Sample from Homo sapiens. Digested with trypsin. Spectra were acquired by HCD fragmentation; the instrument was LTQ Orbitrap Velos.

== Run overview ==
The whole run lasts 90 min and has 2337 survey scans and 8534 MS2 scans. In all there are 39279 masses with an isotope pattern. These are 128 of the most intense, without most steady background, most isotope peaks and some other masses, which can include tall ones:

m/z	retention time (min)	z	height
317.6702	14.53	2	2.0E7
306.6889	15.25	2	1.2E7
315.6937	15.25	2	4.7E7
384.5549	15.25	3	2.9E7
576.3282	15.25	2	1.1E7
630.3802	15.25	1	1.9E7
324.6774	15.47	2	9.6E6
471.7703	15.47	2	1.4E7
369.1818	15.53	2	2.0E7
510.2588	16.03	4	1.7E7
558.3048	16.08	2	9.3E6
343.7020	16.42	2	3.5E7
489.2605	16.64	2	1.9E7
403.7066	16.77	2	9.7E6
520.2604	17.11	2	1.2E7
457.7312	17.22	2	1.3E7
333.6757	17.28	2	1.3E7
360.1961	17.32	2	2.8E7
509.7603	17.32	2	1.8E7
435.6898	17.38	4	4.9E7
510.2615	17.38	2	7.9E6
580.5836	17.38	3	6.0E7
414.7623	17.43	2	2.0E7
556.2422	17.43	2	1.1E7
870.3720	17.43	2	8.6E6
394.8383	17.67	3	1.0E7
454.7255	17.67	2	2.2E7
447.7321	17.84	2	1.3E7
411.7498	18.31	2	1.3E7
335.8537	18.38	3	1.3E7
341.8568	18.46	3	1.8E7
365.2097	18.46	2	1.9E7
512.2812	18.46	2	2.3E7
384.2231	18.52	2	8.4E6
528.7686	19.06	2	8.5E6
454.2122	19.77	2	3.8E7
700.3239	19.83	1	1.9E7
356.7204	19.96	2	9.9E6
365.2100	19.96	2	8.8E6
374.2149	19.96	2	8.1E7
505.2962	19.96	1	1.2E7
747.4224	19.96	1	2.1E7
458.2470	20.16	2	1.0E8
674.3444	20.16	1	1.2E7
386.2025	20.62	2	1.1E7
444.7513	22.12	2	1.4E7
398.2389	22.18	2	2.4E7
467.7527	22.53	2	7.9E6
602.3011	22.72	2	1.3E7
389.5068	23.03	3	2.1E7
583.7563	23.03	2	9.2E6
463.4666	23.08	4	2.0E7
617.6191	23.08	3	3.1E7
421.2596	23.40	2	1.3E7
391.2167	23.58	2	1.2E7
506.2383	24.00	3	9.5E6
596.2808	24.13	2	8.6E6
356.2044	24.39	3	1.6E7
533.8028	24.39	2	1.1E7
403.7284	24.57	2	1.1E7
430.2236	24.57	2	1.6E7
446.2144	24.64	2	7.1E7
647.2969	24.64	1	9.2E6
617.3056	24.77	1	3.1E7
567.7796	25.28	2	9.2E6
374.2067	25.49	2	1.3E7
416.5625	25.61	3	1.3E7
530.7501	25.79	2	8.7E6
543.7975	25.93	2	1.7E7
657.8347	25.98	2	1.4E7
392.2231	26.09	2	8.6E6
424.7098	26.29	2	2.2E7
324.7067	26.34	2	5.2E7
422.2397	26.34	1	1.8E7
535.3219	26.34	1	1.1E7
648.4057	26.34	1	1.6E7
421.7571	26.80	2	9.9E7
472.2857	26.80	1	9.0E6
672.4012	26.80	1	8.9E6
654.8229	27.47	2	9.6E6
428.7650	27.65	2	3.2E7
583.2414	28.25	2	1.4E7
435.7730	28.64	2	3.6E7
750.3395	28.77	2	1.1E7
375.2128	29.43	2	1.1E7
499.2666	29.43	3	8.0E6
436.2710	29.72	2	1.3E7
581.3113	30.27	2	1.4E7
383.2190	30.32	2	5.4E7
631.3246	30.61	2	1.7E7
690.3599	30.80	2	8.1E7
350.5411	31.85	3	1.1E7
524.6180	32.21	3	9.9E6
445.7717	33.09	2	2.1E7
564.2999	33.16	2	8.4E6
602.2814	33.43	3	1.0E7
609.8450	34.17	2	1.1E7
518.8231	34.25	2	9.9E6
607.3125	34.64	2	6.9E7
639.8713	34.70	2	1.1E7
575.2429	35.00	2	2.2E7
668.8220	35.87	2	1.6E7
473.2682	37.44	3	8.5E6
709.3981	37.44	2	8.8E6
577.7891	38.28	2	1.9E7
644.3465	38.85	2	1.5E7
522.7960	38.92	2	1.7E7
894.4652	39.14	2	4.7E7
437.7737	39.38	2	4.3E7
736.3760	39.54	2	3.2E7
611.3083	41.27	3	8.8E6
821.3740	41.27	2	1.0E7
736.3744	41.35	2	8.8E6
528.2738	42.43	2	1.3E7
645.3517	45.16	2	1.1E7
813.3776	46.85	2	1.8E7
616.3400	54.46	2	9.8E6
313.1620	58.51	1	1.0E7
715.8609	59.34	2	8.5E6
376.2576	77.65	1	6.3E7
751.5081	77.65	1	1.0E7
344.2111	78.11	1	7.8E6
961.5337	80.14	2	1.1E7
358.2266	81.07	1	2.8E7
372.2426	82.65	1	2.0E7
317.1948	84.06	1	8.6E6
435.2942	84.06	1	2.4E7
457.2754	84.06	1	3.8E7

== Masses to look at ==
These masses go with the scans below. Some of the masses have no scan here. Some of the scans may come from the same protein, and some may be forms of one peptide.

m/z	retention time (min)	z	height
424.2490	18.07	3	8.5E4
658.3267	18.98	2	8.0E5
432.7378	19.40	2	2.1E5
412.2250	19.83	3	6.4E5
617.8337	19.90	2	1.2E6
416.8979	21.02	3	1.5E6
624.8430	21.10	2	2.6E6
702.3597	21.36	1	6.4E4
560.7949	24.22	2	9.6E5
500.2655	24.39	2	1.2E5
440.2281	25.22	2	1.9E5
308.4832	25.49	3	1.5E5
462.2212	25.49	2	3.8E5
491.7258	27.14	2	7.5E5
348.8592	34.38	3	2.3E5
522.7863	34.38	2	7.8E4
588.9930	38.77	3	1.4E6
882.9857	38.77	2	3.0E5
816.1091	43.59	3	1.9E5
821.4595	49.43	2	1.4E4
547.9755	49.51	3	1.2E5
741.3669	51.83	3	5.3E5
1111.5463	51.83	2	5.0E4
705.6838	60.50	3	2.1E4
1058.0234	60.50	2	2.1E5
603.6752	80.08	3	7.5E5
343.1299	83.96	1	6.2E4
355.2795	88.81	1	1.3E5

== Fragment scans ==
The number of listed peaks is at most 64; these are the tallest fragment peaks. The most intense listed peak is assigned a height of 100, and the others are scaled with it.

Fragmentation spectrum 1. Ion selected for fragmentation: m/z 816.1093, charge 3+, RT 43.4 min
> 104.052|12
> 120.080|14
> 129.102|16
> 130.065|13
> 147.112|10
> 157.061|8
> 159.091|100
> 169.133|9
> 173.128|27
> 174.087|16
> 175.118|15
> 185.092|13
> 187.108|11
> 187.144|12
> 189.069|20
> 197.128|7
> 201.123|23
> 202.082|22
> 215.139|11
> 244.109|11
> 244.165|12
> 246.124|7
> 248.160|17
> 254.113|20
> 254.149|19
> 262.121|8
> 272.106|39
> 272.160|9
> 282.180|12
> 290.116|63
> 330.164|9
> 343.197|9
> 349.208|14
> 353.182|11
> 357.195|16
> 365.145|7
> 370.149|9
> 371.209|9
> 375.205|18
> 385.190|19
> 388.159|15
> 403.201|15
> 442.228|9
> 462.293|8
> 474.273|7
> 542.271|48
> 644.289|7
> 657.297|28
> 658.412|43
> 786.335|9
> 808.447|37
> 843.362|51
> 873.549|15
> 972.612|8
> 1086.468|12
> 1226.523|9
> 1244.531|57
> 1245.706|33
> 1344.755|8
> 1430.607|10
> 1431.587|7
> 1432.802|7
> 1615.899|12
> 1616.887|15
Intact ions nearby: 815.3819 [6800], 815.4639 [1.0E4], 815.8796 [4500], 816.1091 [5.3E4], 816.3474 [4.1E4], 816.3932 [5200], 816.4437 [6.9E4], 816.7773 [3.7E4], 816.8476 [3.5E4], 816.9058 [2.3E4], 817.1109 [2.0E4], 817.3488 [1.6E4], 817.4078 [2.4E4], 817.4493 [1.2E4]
Assignments: 104.052 is imm. M | 129.102 is y1-H2O | 147.112 is y1 | 189.069 is b2 | 248.160 is y2 | 254.149 is int. GTL-H2O | 262.121 is a3 | 272.106 is b3-H2O | 272.160 is int. GTL | 290.116 is b3 | 330.164 is int. SLE | 349.208 is y3 | 375.205 is a4 | 385.190 is b4-H2O | 403.201 is b4 | 442.228 is int. PSSVA | 462.293 is y4 | 658.412 is y6 | 808.447 is y16 2+ | 873.549 is y8 | 972.612 is y9 | 1245.706 is y12 | 1615.899 is y16
Best candidate: MGTLVSLEPSSVASDVSKPVLTTK
P(correct): 99%
Protein: Proteasome assembly chaperone 3 (PSMG3, Q9BT73)

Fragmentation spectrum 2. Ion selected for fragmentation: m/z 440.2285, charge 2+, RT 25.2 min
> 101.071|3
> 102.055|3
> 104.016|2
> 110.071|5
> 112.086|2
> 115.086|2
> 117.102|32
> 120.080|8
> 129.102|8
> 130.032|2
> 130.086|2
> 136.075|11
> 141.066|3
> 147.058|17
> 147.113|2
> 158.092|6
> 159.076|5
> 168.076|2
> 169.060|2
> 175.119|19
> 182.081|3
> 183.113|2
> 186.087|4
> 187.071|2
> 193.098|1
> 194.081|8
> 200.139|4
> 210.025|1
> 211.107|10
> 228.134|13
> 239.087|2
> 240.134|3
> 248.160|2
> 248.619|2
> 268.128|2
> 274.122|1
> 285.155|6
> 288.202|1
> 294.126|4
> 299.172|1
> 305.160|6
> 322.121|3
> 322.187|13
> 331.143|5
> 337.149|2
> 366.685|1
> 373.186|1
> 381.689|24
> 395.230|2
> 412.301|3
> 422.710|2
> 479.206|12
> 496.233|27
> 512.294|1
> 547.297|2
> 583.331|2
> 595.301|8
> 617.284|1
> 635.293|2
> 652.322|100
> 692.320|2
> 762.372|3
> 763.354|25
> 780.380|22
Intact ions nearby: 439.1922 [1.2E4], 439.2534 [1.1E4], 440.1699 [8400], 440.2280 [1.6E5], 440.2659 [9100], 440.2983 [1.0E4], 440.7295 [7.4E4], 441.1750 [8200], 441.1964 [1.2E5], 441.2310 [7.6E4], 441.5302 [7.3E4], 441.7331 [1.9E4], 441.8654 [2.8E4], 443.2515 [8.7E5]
Assignments: 101.071 is imm. Q | 112.086 is imm. R-NH3 | 120.080 is imm. F | 158.092 is y1-NH3 | 175.119 is y1 | 186.087 is int. QG | 200.139 is a2 | 211.107 is b2-NH3 | 228.134 is b2 | 268.128 is b3-NH3 | 274.122 is int. VC[Propionamide] | 285.155 is b3 | 294.126 is int. C[Propionamide]F-CO | 305.160 is y2-NH3 | 322.121 is int. C[Propionamide]F | 322.187 is y2 | 331.143 is int. GVC[Propionamide] | 479.206 is y3-NH3 | 496.233 is y3 | 595.301 is y4 | 635.293 is y5-NH3 | 652.322 is y5 | 763.354 is y6-NH3 | 780.380 is y6
Best candidate: VQGVC[Propionamide]FR
P(correct): 90%
Protein: Acylphosphatase-2 (ACYP2, P14621)

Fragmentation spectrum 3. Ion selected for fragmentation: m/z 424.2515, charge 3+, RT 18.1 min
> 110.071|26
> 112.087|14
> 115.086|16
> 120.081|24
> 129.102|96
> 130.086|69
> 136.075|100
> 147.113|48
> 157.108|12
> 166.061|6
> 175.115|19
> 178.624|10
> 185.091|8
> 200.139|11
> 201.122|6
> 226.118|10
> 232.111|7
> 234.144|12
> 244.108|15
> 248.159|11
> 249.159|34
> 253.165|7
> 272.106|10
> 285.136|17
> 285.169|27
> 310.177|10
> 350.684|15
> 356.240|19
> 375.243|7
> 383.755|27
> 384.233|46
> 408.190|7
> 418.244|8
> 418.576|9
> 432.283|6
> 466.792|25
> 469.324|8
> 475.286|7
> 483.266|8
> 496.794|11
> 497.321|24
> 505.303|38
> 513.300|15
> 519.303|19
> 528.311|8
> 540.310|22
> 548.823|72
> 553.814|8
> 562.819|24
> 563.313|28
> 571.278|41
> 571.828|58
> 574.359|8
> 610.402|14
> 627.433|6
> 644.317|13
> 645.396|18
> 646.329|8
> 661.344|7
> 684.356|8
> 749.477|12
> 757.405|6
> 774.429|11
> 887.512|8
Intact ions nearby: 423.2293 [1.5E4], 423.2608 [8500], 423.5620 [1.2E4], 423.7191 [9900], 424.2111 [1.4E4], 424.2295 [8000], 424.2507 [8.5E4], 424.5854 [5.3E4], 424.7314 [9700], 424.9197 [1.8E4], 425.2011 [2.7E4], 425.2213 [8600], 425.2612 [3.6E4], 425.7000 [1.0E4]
Assignments: 112.087 is imm. R-NH3 | 129.102 is y1-H2O | 130.086 is y1-NH3 | 147.113 is y1 | 234.144 is y2 | 249.159 is b4 2+ | 272.106 is int. PC[Propionamide] | 285.169 is b2 | 356.240 is a3 | 375.243 is b6-NH3 2+ | 383.755 is b6 2+ | 384.233 is b3 | 408.190 is y3 | 418.244 is precursor-H2O 3+ | 418.576 is precursor-NH3 3+ | 432.283 is b7 2+ | 469.324 is a4 | 497.321 is b4 | 519.303 is b8 2+ | 548.823 is y9-H2O 2+ | 553.814 is b9-H2O 2+ | 562.819 is b9 2+ | 610.402 is b5 | 644.317 is y5-NH3 | 661.344 is y5 | 749.477 is b6-NH3 | 757.405 is y6-NH3 | 774.429 is y6 | 887.512 is y7
Best candidate: RQVLIRPC[Propionamide]SK
P(correct): 90%
Protein: Small ribosomal subunit protein uS8 (RPS15A, P62244)

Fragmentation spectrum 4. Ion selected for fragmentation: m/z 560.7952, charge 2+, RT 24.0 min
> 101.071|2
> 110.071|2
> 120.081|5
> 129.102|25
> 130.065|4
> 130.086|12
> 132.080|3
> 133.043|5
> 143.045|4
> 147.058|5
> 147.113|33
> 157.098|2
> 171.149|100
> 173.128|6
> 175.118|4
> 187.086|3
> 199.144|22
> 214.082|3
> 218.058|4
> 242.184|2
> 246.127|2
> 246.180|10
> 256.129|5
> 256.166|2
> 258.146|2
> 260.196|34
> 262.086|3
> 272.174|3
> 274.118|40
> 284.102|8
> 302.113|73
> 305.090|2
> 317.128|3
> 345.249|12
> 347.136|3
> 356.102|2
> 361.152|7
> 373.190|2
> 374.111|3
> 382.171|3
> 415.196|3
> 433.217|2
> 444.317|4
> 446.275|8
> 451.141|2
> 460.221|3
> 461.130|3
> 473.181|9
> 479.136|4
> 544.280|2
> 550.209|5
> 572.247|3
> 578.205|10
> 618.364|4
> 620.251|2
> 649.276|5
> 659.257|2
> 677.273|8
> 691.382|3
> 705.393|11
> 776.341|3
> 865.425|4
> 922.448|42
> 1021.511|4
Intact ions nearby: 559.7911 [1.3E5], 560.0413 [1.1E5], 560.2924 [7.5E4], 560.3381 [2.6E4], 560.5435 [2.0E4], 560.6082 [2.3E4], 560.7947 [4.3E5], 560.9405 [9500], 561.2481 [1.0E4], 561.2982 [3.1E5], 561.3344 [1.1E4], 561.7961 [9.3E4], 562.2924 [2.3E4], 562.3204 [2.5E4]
Assignments: 129.102 is y1-H2O | 130.086 is y1-NH3 | 133.043 is imm. C(cam) | 147.113 is y1 | 157.098 is int. VG | 171.149 is a2 | 199.144 is b2 | 218.058 is int. GC[Carbamidomethyl] | 246.180 is y2 | 256.166 is b3 | 262.086 is int. SC[Propionamide] | 305.090 is int. GC[Carbamidomethyl]S | 317.128 is int. VGC[Carbamidomethyl] | 345.249 is y3 | 361.152 is int. SC[Propionamide]V | 373.190 is int. C[Propionamide]VV | 433.217 is y7 2+ | 444.317 is y4 | 460.221 is int. SC[Propionamide]VV | 479.136 is int. GC[Carbamidomethyl]SC[Propionamide] | 618.364 is y5 | 649.276 is a6 | 659.257 is b6-H2O | 677.273 is b6 | 705.393 is y6 | 776.341 is b7 | 865.425 is y7 | 922.448 is y8 | 1021.511 is y9
Best candidate: VVGC[Carbamidomethyl]SC[Propionamide]VVVK
P(correct): 90%
Protein: Small ribosomal subunit protein eS12 (RPS12, P25398)

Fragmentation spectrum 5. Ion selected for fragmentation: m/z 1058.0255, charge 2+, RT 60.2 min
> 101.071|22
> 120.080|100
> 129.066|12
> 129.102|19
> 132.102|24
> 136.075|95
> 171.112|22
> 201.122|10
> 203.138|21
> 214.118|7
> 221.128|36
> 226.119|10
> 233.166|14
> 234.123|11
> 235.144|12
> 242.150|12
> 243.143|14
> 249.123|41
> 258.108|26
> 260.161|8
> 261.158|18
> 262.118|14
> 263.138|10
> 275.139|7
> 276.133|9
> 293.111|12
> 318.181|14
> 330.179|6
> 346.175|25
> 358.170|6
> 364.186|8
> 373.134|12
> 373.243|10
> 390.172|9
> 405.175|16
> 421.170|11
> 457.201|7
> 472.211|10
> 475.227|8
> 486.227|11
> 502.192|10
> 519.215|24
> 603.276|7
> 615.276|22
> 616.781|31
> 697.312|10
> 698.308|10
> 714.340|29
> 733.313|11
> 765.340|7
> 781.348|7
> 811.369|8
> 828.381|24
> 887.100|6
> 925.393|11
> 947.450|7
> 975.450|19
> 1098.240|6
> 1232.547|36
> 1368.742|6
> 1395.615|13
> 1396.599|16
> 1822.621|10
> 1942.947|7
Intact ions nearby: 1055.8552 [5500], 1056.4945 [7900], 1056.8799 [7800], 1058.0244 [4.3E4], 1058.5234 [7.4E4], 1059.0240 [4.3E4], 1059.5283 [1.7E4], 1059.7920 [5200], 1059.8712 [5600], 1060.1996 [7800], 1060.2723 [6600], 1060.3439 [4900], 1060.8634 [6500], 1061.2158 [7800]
Assignments: 101.071 is imm. Q | 120.080 is imm. F | 129.066 is int. GA | 132.102 is y1 | 136.075 is imm. Y | 171.112 is int. LG | 201.122 is int. VT | 203.138 is y2 | 214.118 is int. VN | 221.128 is int. TF-CO | 226.119 is b2-NH3 | 233.166 is int. FL-CO | 234.123 is int. NF-CO | 235.144 is int. YV-CO | 242.150 is y3-H2O | 243.143 is b2 | 249.123 is int. TF | 258.108 is int. QE | 260.161 is y3 | 261.158 is int. FL | 262.118 is int. NF | 263.138 is int. YV | 276.133 is int. FQ | 293.111 is int. EY | 318.181 is int. FLG | 330.179 is a3 | 346.175 is int. YVT-H2O | 358.170 is b3 | 364.186 is int. YVT | 373.134 is int. DQE | 373.243 is y4 | 390.172 is int. NFQ | 405.175 is int. FQE | 421.170 is int. QEY | 486.227 is b4 | 519.215 is int. NFQE | 615.276 is b5 | 616.781 is b10 2+ | 697.312 is b6-NH3 | 698.308 is b11 2+ | 714.340 is b6 | 828.381 is b7 | 947.450 is a8 | 975.450 is b8 | 1232.547 is b10 | 1395.615 is b11
Best candidate: NKDQEVNFQEYVTFLGAL
P(correct): 99%
Protein: Protein S100-A6 (S100A6, P06703)

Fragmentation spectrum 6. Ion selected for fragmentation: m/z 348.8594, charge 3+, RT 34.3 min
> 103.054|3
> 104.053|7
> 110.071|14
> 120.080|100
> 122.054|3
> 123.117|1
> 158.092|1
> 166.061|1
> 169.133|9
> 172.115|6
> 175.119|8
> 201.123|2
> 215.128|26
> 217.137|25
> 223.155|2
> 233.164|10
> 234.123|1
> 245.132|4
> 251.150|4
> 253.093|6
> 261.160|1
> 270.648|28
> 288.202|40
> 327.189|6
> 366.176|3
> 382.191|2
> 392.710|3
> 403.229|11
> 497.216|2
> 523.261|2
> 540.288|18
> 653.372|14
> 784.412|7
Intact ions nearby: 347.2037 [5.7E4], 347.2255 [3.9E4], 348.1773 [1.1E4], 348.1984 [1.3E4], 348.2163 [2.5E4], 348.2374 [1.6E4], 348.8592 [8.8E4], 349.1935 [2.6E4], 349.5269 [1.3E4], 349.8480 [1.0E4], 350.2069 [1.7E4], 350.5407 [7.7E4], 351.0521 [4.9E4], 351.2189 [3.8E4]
Assignments: 104.053 is imm. M | 110.071 is imm. H | 120.080 is imm. F | 158.092 is y1-NH3 | 175.119 is y1 | 217.137 is int. IM-CO | 223.155 is int. LH-CO | 233.164 is a2 | 245.132 is int. IM | 251.150 is int. LH | 253.093 is int. HD | 261.160 is b2 | 270.648 is y4 2+ | 288.202 is y2 | 327.189 is y5 2+ | 366.176 is int. LHD | 382.191 is int. MLH | 392.710 is y6 2+ | 403.229 is y3 | 497.216 is int. MLHD | 523.261 is y4-NH3 | 540.288 is y4 | 653.372 is y5 | 784.412 is y6
Best candidate: FIMLHDIR
P(correct): 99%
Protein: Trafficking protein particle complex subunit 2 (TRAPPC2, P0DI81)

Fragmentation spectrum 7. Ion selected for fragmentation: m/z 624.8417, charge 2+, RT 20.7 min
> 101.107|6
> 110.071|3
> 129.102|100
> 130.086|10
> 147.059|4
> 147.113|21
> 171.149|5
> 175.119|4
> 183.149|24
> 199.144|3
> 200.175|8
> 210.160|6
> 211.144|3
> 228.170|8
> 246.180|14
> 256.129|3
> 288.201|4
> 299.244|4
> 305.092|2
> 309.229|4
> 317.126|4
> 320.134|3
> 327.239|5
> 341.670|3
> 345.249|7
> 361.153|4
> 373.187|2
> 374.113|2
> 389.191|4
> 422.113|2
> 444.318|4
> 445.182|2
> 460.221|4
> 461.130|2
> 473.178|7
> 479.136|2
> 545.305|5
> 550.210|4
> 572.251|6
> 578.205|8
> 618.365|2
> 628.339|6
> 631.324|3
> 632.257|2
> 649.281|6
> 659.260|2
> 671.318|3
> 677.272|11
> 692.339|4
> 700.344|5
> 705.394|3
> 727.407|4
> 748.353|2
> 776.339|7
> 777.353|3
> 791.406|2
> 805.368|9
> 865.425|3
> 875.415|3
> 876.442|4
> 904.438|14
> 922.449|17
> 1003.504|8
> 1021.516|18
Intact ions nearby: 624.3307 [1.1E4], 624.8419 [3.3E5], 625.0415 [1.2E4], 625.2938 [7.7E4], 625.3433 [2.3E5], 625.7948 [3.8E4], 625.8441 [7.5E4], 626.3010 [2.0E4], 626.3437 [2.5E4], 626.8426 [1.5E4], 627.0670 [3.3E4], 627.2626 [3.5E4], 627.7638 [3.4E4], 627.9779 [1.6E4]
Relative to scan 4, the neutral mass is about 128.09 Da heavier. The peaks in common include that scan's y2, y3, y4, y5, y6, y7, y8 and y9. Shifted by that mass: that scan's b2 to 327.239 (b3 here), b6 to 805.368 (b7 here), b7 to 904.438 (b8 here).
Assignments: 101.107 is a1 | 129.102 is y1-H2O | 130.086 is y1-NH3 | 147.113 is y1 | 200.175 is a2 | 210.160 is b2-H2O | 211.144 is b2-NH3 | 228.170 is b2 | 246.180 is y2 | 299.244 is a3 | 305.092 is int. GC[Carbamidomethyl]S | 309.229 is b3-H2O | 317.126 is int. VGC[Carbamidomethyl] | 327.239 is b3 | 345.249 is y3 | 361.153 is int. SC[Propionamide]V | 373.187 is int. C[Propionamide]VV | 422.113 is int. C[Carbamidomethyl]SC[Propionamide] | 444.318 is y4 | 460.221 is int. SC[Propionamide]VV | 479.136 is int. GC[Carbamidomethyl]SC[Propionamide] | 618.365 is y5 | 631.324 is b6 | 705.394 is y6 | 805.368 is b7 | 865.425 is y7 | 876.442 is a8 | 904.438 is b8 | 922.449 is y8 | 1003.504 is b9 | 1021.516 is y9
Best candidate: KVVGC[Carbamidomethyl]SC[Propionamide]VVVK
P(correct): 90%
Protein: Small ribosomal subunit protein eS12 (RPS12, P25398)

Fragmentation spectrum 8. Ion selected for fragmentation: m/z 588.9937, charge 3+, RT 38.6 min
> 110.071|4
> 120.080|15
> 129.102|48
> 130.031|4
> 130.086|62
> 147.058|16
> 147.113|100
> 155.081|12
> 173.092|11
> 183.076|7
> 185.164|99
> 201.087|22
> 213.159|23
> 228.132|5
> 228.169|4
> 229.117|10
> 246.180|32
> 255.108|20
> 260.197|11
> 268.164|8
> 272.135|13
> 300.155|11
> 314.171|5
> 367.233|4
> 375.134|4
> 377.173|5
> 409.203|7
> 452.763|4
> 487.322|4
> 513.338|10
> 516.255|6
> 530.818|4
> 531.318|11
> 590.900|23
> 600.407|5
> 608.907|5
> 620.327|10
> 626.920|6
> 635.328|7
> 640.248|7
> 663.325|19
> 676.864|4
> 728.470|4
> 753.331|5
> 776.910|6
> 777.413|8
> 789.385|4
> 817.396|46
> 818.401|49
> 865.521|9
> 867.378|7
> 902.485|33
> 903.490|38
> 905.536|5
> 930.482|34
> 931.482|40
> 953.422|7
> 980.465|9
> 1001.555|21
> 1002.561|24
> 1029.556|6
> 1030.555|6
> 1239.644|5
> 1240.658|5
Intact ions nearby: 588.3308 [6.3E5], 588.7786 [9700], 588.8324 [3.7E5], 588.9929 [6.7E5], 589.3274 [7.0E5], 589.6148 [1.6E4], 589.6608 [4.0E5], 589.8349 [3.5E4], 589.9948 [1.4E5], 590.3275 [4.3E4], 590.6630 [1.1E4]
Assignments: 110.071 is imm. H | 129.102 is y1-H2O | 130.086 is y1-NH3 | 147.113 is y1 | 185.164 is a2 | 213.159 is b2 | 260.197 is y2 | 300.155 is int. VEA | 314.171 is int. EAL | 375.134 is int. C[Carbamidomethyl]AE[Methyl] | 487.322 is y4 | 600.407 is y5 | 620.327 is y10 2+ | 676.864 is y11 2+ | 728.470 is y6 | 776.910 is y13 2+ | 777.413 is y13 2+ iso1 | 865.521 is y7 | 1239.644 is y10 | 1240.658 is y10 iso1
Best candidate: LVEALC[Carbamidomethyl]AE[Methyl]HQINLIK
P(correct): 85%
Close rivals: something unlisted [15%]
Protein: Small ribosomal subunit protein eS12 (RPS12, P25398)

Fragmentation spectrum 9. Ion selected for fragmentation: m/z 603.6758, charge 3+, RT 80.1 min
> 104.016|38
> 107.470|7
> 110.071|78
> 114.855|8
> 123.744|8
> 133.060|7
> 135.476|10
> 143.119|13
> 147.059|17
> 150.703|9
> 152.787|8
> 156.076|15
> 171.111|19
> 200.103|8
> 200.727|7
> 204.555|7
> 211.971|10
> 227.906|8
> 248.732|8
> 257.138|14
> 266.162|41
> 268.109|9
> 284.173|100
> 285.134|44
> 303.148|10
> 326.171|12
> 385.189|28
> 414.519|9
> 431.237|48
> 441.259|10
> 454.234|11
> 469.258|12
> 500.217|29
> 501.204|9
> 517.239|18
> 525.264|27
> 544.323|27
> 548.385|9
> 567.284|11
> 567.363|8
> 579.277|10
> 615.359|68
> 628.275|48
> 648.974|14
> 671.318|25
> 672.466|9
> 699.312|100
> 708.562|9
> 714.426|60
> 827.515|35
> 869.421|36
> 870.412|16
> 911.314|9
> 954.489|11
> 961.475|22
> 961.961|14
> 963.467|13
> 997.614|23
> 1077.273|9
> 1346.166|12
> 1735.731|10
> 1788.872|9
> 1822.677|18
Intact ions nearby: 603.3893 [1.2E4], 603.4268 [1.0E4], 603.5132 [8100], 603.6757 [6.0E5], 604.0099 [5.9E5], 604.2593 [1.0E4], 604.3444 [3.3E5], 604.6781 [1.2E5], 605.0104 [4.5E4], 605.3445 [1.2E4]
Assignments: 110.071 is imm. H | 143.119 is int. IG-CO | 147.059 is a2 | 171.111 is int. IG | 200.103 is int. QA | 257.138 is int. FH-CO | 266.162 is y2-H2O | 284.173 is y2 | 285.134 is int. FH | 326.171 is int. PLD | 385.189 is b4 | 431.237 is y3 | 469.258 is int. AIFH | 500.217 is b5 | 525.264 is int. PLDQA | 544.323 is y4 | 615.359 is y5 | 628.275 is b6 | 671.318 is a7 | 699.312 is b7 | 714.426 is y6 | 827.515 is y7 | 869.421 is b9 | 997.614 is y9
Best candidate: ACPLDQAIGLLVAIFHK
P(correct): 99%
Protein: Protein S100-A6 (S100A6, P06703)

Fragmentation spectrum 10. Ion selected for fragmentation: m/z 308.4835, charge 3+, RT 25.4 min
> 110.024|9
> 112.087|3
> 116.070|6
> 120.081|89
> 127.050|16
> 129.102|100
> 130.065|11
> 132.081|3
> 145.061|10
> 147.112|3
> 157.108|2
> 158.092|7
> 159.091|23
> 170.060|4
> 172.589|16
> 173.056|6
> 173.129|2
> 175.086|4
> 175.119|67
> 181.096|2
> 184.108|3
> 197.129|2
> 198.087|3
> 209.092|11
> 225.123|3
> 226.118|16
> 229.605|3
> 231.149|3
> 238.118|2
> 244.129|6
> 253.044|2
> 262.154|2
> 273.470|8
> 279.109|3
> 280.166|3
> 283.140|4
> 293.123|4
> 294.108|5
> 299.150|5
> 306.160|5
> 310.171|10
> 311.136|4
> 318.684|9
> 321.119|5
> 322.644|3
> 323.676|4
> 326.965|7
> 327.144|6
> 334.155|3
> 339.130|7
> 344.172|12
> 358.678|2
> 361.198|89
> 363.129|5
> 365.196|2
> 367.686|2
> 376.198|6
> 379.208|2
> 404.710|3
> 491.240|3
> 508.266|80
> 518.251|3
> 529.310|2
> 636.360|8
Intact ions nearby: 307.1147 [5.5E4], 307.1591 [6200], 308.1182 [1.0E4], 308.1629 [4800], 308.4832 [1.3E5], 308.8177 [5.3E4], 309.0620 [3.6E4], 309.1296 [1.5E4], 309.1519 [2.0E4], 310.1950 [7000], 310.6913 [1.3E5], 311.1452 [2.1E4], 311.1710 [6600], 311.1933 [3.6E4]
Assignments: 112.087 is imm. R-NH3 | 120.081 is imm. F | 145.061 is a2 | 157.108 is y1-H2O | 158.092 is y1-NH3 | 159.091 is imm. W | 172.589 is y2-NH3 2+ | 173.056 is b2 | 175.119 is y1 | 244.129 is int. DK | 306.160 is int. FW-CO | 310.171 is y4-NH3 2+ | 318.684 is y4 2+ | 334.155 is int. FW | 344.172 is y2-NH3 | 361.198 is y2 | 367.686 is y5-NH3 2+ | 376.198 is y5 2+ | 404.710 is y6 2+ | 491.240 is y3-NH3 | 508.266 is y3 | 636.360 is y4
Best candidate: DGDKFWR
P(correct): 99%
Protein: U6 snRNA-associated Sm-like protein LSm4 (LSM4, Q9Y4Z0)

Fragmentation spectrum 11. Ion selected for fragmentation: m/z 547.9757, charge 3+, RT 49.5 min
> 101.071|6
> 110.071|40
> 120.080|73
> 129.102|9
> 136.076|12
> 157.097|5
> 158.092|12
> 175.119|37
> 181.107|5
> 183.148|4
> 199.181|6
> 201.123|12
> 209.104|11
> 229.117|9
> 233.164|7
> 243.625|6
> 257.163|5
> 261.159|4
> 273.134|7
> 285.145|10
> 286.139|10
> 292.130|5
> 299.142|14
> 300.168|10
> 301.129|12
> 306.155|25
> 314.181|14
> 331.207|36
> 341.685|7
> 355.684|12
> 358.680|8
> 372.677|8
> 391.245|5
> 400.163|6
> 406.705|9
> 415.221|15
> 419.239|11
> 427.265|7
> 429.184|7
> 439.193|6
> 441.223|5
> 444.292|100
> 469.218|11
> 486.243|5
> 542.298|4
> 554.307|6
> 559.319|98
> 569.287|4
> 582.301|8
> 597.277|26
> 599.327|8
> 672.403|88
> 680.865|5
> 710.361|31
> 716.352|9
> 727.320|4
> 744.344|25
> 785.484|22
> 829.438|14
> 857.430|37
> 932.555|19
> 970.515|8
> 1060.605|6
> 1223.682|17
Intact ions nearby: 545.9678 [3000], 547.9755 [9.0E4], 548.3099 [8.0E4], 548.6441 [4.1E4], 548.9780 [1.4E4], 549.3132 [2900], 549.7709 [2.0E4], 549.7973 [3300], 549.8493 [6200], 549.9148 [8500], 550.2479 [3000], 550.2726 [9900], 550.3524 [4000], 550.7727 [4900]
Assignments: 101.071 is imm. Q | 110.071 is imm. H | 120.080 is imm. F | 129.102 is int. GV-CO | 136.076 is imm. Y | 157.097 is int. GV | 158.092 is y1-NH3 | 175.119 is y1 | 181.107 is int. AH-CO | 183.148 is a2 | 201.123 is int. LD-CO | 209.104 is int. AH | 229.117 is int. LD | 233.164 is int. FL-CO | 257.163 is y2-NH3 | 261.159 is int. FL | 273.134 is int. HY-CO | 286.139 is int. DLG | 292.130 is int. YQ | 301.129 is int. HY | 306.155 is int. PAH | 314.181 is y3-NH3 | 331.207 is y3 | 355.684 is b6 2+ | 391.245 is a4 | 419.239 is b4 | 427.265 is y4-NH3 | 429.184 is int. HYQ | 439.193 is int. YQF | 444.292 is y4 | 469.218 is int. PAHY | 542.298 is b9 2+ | 554.307 is a5 | 559.319 is y5 | 582.301 is b5 | 597.277 is int. PAHYQ | 672.403 is y6 | 680.865 is y11 2+ | 710.361 is b6 | 744.344 is int. PAHYQF | 785.484 is y7 | 829.438 is a7 | 857.430 is b7 | 932.555 is y8 | 970.515 is b8 | 1060.605 is y9 | 1223.682 is y10
Best candidate: LPAHYQFLLDLGVR
P(correct): 99%
Protein: Dual specificity protein phosphatase 23 (DUSP23, Q9BVJ7)

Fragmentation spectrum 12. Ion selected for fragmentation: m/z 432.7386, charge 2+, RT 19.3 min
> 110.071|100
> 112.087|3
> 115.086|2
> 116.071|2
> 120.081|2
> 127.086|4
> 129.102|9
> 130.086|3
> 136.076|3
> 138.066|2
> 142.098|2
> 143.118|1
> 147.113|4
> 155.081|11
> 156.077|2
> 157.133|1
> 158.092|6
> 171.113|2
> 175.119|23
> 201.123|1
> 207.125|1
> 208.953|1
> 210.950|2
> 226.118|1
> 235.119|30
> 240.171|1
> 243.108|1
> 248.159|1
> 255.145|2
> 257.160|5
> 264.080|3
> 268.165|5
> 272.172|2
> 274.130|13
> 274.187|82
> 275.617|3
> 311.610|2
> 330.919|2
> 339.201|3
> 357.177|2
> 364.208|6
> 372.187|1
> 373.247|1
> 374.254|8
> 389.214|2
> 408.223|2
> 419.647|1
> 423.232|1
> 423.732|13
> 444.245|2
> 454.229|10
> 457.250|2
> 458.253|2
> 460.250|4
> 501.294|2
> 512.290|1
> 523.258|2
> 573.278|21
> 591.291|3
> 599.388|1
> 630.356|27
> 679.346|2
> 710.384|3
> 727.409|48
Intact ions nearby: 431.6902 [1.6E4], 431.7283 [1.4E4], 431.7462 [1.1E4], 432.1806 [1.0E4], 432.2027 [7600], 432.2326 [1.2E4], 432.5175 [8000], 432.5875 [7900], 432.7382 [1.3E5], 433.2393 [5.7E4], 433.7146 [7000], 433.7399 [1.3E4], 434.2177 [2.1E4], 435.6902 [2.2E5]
Assignments: 110.071 is imm. H | 112.087 is imm. R-NH3 | 127.086 is int. PG-CO | 143.118 is int. GL-CO | 155.081 is int. PG | 158.092 is y1-NH3 | 171.113 is int. GL | 175.119 is y1 | 207.125 is a2 | 235.119 is b2 | 257.160 is y2-NH3 | 268.165 is int. PGL | 274.130 is b3-H2O | 274.187 is y2 | 339.201 is int. PGLA | 357.177 is int. GLAD | 364.208 is y7 2+ | 372.187 is y3-NH3 | 389.214 is y3 | 423.732 is precursor-H2O 2+ | 454.229 is int. PGLAD | 458.253 is b5-H2O | 460.250 is y4 | 573.278 is b6-H2O | 591.291 is b6 | 630.356 is y6 | 710.384 is y7-NH3 | 727.409 is y7
Best candidate: HPGLADVR
P(correct): 99%
Protein: Molybdopterin synthase sulfur carrier subunit (MOCS2, O96033)

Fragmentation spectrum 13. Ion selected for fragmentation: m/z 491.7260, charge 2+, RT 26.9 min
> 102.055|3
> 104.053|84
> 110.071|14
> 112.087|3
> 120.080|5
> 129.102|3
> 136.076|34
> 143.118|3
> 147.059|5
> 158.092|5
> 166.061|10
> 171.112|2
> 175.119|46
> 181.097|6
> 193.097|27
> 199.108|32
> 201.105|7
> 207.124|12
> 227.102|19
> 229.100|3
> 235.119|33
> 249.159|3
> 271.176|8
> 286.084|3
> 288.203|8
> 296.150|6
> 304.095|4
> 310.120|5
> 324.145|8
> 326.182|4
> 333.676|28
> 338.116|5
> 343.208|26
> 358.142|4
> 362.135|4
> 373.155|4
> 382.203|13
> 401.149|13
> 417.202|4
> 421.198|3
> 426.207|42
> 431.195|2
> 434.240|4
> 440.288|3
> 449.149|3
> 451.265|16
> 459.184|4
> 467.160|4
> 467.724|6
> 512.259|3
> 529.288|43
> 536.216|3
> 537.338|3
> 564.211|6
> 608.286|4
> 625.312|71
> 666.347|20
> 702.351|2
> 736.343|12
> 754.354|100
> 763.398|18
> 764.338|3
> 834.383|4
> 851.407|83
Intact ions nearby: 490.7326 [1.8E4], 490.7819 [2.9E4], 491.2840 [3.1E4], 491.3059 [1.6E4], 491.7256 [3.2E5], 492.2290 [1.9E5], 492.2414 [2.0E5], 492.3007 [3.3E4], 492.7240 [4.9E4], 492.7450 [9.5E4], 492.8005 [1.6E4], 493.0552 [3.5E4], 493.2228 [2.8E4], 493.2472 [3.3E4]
Assignments: 102.055 is imm. E | 104.053 is imm. M | 112.087 is imm. R-NH3 | 136.076 is imm. Y | 158.092 is y1-NH3 | 175.119 is y1 | 199.108 is int. PE-CO | 201.105 is a2 | 227.102 is int. PE | 229.100 is b2 | 271.176 is y2-NH3 | 286.084 is int. EC[Propionamide]-H2O | 288.203 is y2 | 304.095 is int. EC[Propionamide] | 310.120 is int. C[Propionamide]Y-CO | 338.116 is int. C[Propionamide]Y | 358.142 is b3 | 401.149 is int. PEC[Propionamide] | 417.202 is y6-H2O 2+ | 426.207 is y6 2+ | 434.240 is y3-NH3 | 449.149 is int. EC[Propionamide]Y-H2O | 451.265 is y3 | 467.160 is int. EC[Propionamide]Y | 564.211 is int. PEC[Propionamide]Y | 608.286 is y4-NH3 | 625.312 is y4 | 736.343 is y5-H2O | 754.354 is y5 | 834.383 is y6-NH3 | 851.407 is y6
Best candidate: MPEC[Propionamide]YIR
P(correct): 90%
Protein: U6 snRNA-associated Sm-like protein LSm4 (LSM4, Q9Y4Z0)

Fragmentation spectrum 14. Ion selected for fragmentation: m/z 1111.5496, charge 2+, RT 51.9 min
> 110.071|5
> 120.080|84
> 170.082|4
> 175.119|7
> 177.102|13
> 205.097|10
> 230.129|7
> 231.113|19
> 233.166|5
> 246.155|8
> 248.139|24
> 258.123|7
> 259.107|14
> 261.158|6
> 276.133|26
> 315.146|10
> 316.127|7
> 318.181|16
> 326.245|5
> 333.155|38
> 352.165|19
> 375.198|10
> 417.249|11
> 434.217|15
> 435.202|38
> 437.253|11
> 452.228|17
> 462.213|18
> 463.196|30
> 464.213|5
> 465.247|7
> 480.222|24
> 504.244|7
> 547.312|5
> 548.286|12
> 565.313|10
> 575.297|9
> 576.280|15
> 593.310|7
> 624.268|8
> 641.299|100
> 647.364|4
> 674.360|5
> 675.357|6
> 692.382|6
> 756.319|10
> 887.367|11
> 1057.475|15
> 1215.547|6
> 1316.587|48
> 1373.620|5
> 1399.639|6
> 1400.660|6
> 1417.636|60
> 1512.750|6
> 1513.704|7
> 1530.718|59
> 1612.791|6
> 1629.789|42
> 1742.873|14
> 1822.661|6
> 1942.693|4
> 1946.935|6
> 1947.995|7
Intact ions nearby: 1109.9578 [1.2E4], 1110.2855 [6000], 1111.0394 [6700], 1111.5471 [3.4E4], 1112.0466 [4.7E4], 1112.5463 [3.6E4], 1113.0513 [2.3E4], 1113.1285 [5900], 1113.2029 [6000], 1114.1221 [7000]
Assignments: 110.071 is imm. H | 120.080 is imm. F | 175.119 is y1 | 177.102 is int. FG-CO | 205.097 is int. FG | 233.166 is int. FI-CO | 246.155 is y2 | 248.139 is a2 | 258.123 is b2-H2O | 259.107 is b2-NH3 | 261.158 is int. FI | 276.133 is b2 | 315.146 is b3-H2O | 316.127 is b3-NH3 | 318.181 is int. GFI | 326.245 is int. IVL | 333.155 is b3 | 352.165 is int. FGF | 375.198 is y3 | 417.249 is int. GFIV | 452.228 is a4 | 462.213 is b4-H2O | 463.196 is b4-NH3 | 465.247 is int. FGFI | 480.222 is b4 | 504.244 is y4 | 565.313 is a5 | 575.297 is b5-H2O | 576.280 is b5-NH3 | 593.310 is b5 | 624.268 is y5-NH3 | 641.299 is y5 | 674.360 is b6-H2O | 675.357 is b6-NH3 | 692.382 is b6 | 756.319 is y6 | 887.367 is y7 | 1057.475 is y9 | 1215.547 is y11 | 1316.587 is y12 | 1399.639 is y13-H2O | 1417.636 is y13 | 1513.704 is y14-NH3 | 1530.718 is y14 | 1629.789 is y15 | 1742.873 is y16 | 1946.935 is y18
Best candidate: QFGFIVLTTSAGIMDHEEAR
P(correct): 99%
Protein: Small ribosomal subunit protein uS8 (RPS15A, P62244)

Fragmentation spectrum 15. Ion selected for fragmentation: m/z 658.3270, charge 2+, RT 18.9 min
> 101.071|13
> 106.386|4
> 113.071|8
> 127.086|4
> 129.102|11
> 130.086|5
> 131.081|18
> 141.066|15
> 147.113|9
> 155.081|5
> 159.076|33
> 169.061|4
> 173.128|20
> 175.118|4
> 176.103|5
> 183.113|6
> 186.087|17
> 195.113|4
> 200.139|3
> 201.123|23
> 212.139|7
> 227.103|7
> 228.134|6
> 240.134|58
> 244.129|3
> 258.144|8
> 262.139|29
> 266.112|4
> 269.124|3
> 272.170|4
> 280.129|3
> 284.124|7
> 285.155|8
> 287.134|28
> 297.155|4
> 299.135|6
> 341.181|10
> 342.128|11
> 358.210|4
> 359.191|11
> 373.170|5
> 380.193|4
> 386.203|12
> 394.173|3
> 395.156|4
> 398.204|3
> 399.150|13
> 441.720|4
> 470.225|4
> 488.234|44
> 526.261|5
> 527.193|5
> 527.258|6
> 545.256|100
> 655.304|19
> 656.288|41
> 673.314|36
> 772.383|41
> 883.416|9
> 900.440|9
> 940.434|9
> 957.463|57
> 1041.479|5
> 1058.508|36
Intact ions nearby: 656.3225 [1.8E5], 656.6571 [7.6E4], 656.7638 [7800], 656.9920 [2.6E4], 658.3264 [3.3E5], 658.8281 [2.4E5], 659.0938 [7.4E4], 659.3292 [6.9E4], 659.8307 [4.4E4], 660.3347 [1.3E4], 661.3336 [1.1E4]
Assignments: 101.071 is imm. Q | 127.086 is int. GP-CO | 129.102 is y1-H2O | 130.086 is y1-NH3 | 131.081 is a2 | 141.066 is b2-H2O | 147.113 is y1 | 155.081 is int. GP | 159.076 is b2 | 173.128 is int. TV-CO | 183.113 is int. TV-H2O | 186.087 is int. GQ | 200.139 is int. QV-CO | 201.123 is int. TV | 227.103 is int. PE | 228.134 is int. QV | 240.134 is b3-H2O | 244.129 is y2-H2O | 258.144 is b3 | 262.139 is y2 | 266.112 is int. GPE-H2O | 269.124 is int. TGQ-H2O | 284.124 is int. GPE | 285.155 is int. GQV | 287.134 is int. TGQ | 341.181 is b4-H2O | 342.128 is int. PED | 359.191 is b4 | 373.170 is y3-H2O | 386.203 is int. VTGQ | 398.204 is b5-H2O | 399.150 is int. GPED | 441.720 is y8-H2O 2+ | 470.225 is y4-H2O | 488.234 is y4 | 526.261 is b6-H2O | 545.256 is y5 | 655.304 is y6-H2O | 656.288 is y6-NH3 | 673.314 is y6 | 772.383 is y7 | 883.416 is y8-NH3 | 900.440 is y8 | 940.434 is y9-NH3 | 957.463 is y9 | 1041.479 is y10-NH3 | 1058.508 is y10
Best candidate: GTVTGQVQGPEDK
P(correct): 99%
Protein: Acylphosphatase-2 (ACYP2, P14621)

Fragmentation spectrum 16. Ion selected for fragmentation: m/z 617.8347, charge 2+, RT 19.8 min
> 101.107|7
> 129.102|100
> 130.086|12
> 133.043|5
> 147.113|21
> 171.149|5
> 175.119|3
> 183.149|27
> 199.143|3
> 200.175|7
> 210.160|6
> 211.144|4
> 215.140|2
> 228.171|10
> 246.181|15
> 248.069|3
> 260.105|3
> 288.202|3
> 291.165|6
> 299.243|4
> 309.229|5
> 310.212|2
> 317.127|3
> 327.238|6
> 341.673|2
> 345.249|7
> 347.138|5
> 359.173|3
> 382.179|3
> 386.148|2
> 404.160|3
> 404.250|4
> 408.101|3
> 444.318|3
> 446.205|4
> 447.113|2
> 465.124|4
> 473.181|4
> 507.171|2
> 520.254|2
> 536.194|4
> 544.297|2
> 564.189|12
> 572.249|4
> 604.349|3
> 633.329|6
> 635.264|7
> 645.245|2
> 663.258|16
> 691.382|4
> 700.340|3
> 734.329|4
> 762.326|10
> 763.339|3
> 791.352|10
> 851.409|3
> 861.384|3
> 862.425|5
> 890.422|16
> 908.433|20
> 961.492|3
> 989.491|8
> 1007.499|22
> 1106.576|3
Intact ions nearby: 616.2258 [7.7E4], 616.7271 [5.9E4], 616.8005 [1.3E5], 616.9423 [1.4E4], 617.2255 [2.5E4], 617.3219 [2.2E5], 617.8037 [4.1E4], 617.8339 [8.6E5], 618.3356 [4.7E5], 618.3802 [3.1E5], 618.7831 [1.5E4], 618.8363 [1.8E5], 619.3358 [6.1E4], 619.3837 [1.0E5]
Relative to scan 7, this peptide measures about 14.01 Da lighter. The peaks in common include that scan's b2, b3, y1, y2, y3 and y4. Moved by the same mass: that scan's b7 to 791.352, b8 to 890.422, b9 to 989.491, y5 to 604.349, y6 to 691.382.
Assignments: 101.107 is a1 | 129.102 is y1-H2O | 130.086 is y1-NH3 | 133.043 is imm. C(cam) | 147.113 is y1 | 171.149 is int. VV-CO | 199.143 is int. VV | 200.175 is a2 | 210.160 is b2-H2O | 211.144 is b2-NH3 | 228.171 is b2 | 246.181 is y2 | 248.069 is int. C[Carbamidomethyl]S | 260.105 is int. C[Carbamidomethyl]V | 299.243 is a3 | 309.229 is b3-H2O | 310.212 is b3-NH3 | 317.127 is int. VGC[Carbamidomethyl] | 327.238 is b3 | 345.249 is y3 | 347.138 is int. SC[Carbamidomethyl]V | 359.173 is int. C[Carbamidomethyl]VV | 404.160 is int. VGC[Carbamidomethyl]S | 408.101 is int. C[Carbamidomethyl]SC[Carbamidomethyl] | 444.318 is y4 | 446.205 is y8-NH3 2+ | 465.124 is int. GC[Carbamidomethyl]SC[Carbamidomethyl] | 507.171 is int. C[Carbamidomethyl]SC[Carbamidomethyl]V | 604.349 is y5 | 691.382 is y6 | 791.352 is b7 | 851.409 is y7 | 862.425 is a8 | 890.422 is b8 | 908.433 is y8 | 961.492 is a9 | 989.491 is b9 | 1007.499 is y9 | 1106.576 is y10
Best candidate: KVVGC[Carbamidomethyl]SC[Carbamidomethyl]VVVK
P(correct): 99%
Protein: Small ribosomal subunit protein eS12 (RPS12, P25398)

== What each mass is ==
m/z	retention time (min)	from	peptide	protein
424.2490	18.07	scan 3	RQVLIRPC[Propionamide]SK	RPS15A
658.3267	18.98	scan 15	GTVTGQVQGPEDK	ACYP2
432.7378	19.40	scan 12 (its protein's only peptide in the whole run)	HPGLADVR	MOCS2 (rests on one peptide)
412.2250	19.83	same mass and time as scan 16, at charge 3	KVVGC[Carbamidomethyl]SC[Carbamidomethyl]VVVK	RPS12
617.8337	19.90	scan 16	KVVGC[Carbamidomethyl]SC[Carbamidomethyl]VVVK	RPS12
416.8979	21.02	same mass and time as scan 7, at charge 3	KVVGC[Carbamidomethyl]SC[Propionamide]VVVK	RPS12
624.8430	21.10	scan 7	KVVGC[Carbamidomethyl]SC[Propionamide]VVVK	RPS12
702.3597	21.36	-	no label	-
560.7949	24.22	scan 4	VVGC[Carbamidomethyl]SC[Propionamide]VVVK	RPS12
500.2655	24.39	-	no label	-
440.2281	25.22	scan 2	VQGVC[Propionamide]FR	ACYP2
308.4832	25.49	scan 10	DGDKFWR	LSM4
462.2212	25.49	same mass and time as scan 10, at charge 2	DGDKFWR	LSM4
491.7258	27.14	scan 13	MPEC[Propionamide]YIR	LSM4
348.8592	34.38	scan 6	FIMLHDIR	TRAPPC2
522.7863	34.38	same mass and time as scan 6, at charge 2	FIMLHDIR	TRAPPC2
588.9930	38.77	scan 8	LVEALC[Carbamidomethyl]AE[Methyl]HQINLIK	RPS12
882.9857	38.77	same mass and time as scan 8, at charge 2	LVEALC[Carbamidomethyl]AE[Methyl]HQINLIK	RPS12
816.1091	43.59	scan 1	MGTLVSLEPSSVASDVSKPVLTTK	PSMG3
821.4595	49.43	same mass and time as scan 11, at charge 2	LPAHYQFLLDLGVR	DUSP23
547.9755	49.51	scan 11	LPAHYQFLLDLGVR	DUSP23
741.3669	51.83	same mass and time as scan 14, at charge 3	QFGFIVLTTSAGIMDHEEAR	RPS15A
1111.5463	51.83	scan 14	QFGFIVLTTSAGIMDHEEAR	RPS15A
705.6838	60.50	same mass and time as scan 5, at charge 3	NKDQEVNFQEYVTFLGAL	S100A6
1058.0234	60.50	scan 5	NKDQEVNFQEYVTFLGAL	S100A6
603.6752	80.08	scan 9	ACPLDQAIGLLVAIFHK	S100A6
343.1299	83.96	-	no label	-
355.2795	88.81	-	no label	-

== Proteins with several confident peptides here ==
- Scans 2 and 15: 2 peptides of Acylphosphatase-2 (ACYP2, P14621). These scans cover residues 18-24 and 46-58 of its 99 residues.
- Scans 3 and 14: 2 peptides of Small ribosomal subunit protein uS8 (RPS15A, P62244). These scans cover residues 23-32 and 98-117 of its 130 residues.
- Scans 4, 7, 8 and 16: 3 peptides of Small ribosomal subunit protein eS12 (RPS12, P25398). These scans cover residues 64-78 and 102-112 of its 132 residues.
- Scans 5 and 9: 2 peptides of Protein S100-A6 (S100A6, P06703). These scans cover residues 2-18 and 63-80 of its 90 residues.
- Scans 10 and 13: 2 peptides of U6 snRNA-associated Sm-like protein LSm4 (LSM4, Q9Y4Z0). These scans cover residues 49-62 of its 139 residues.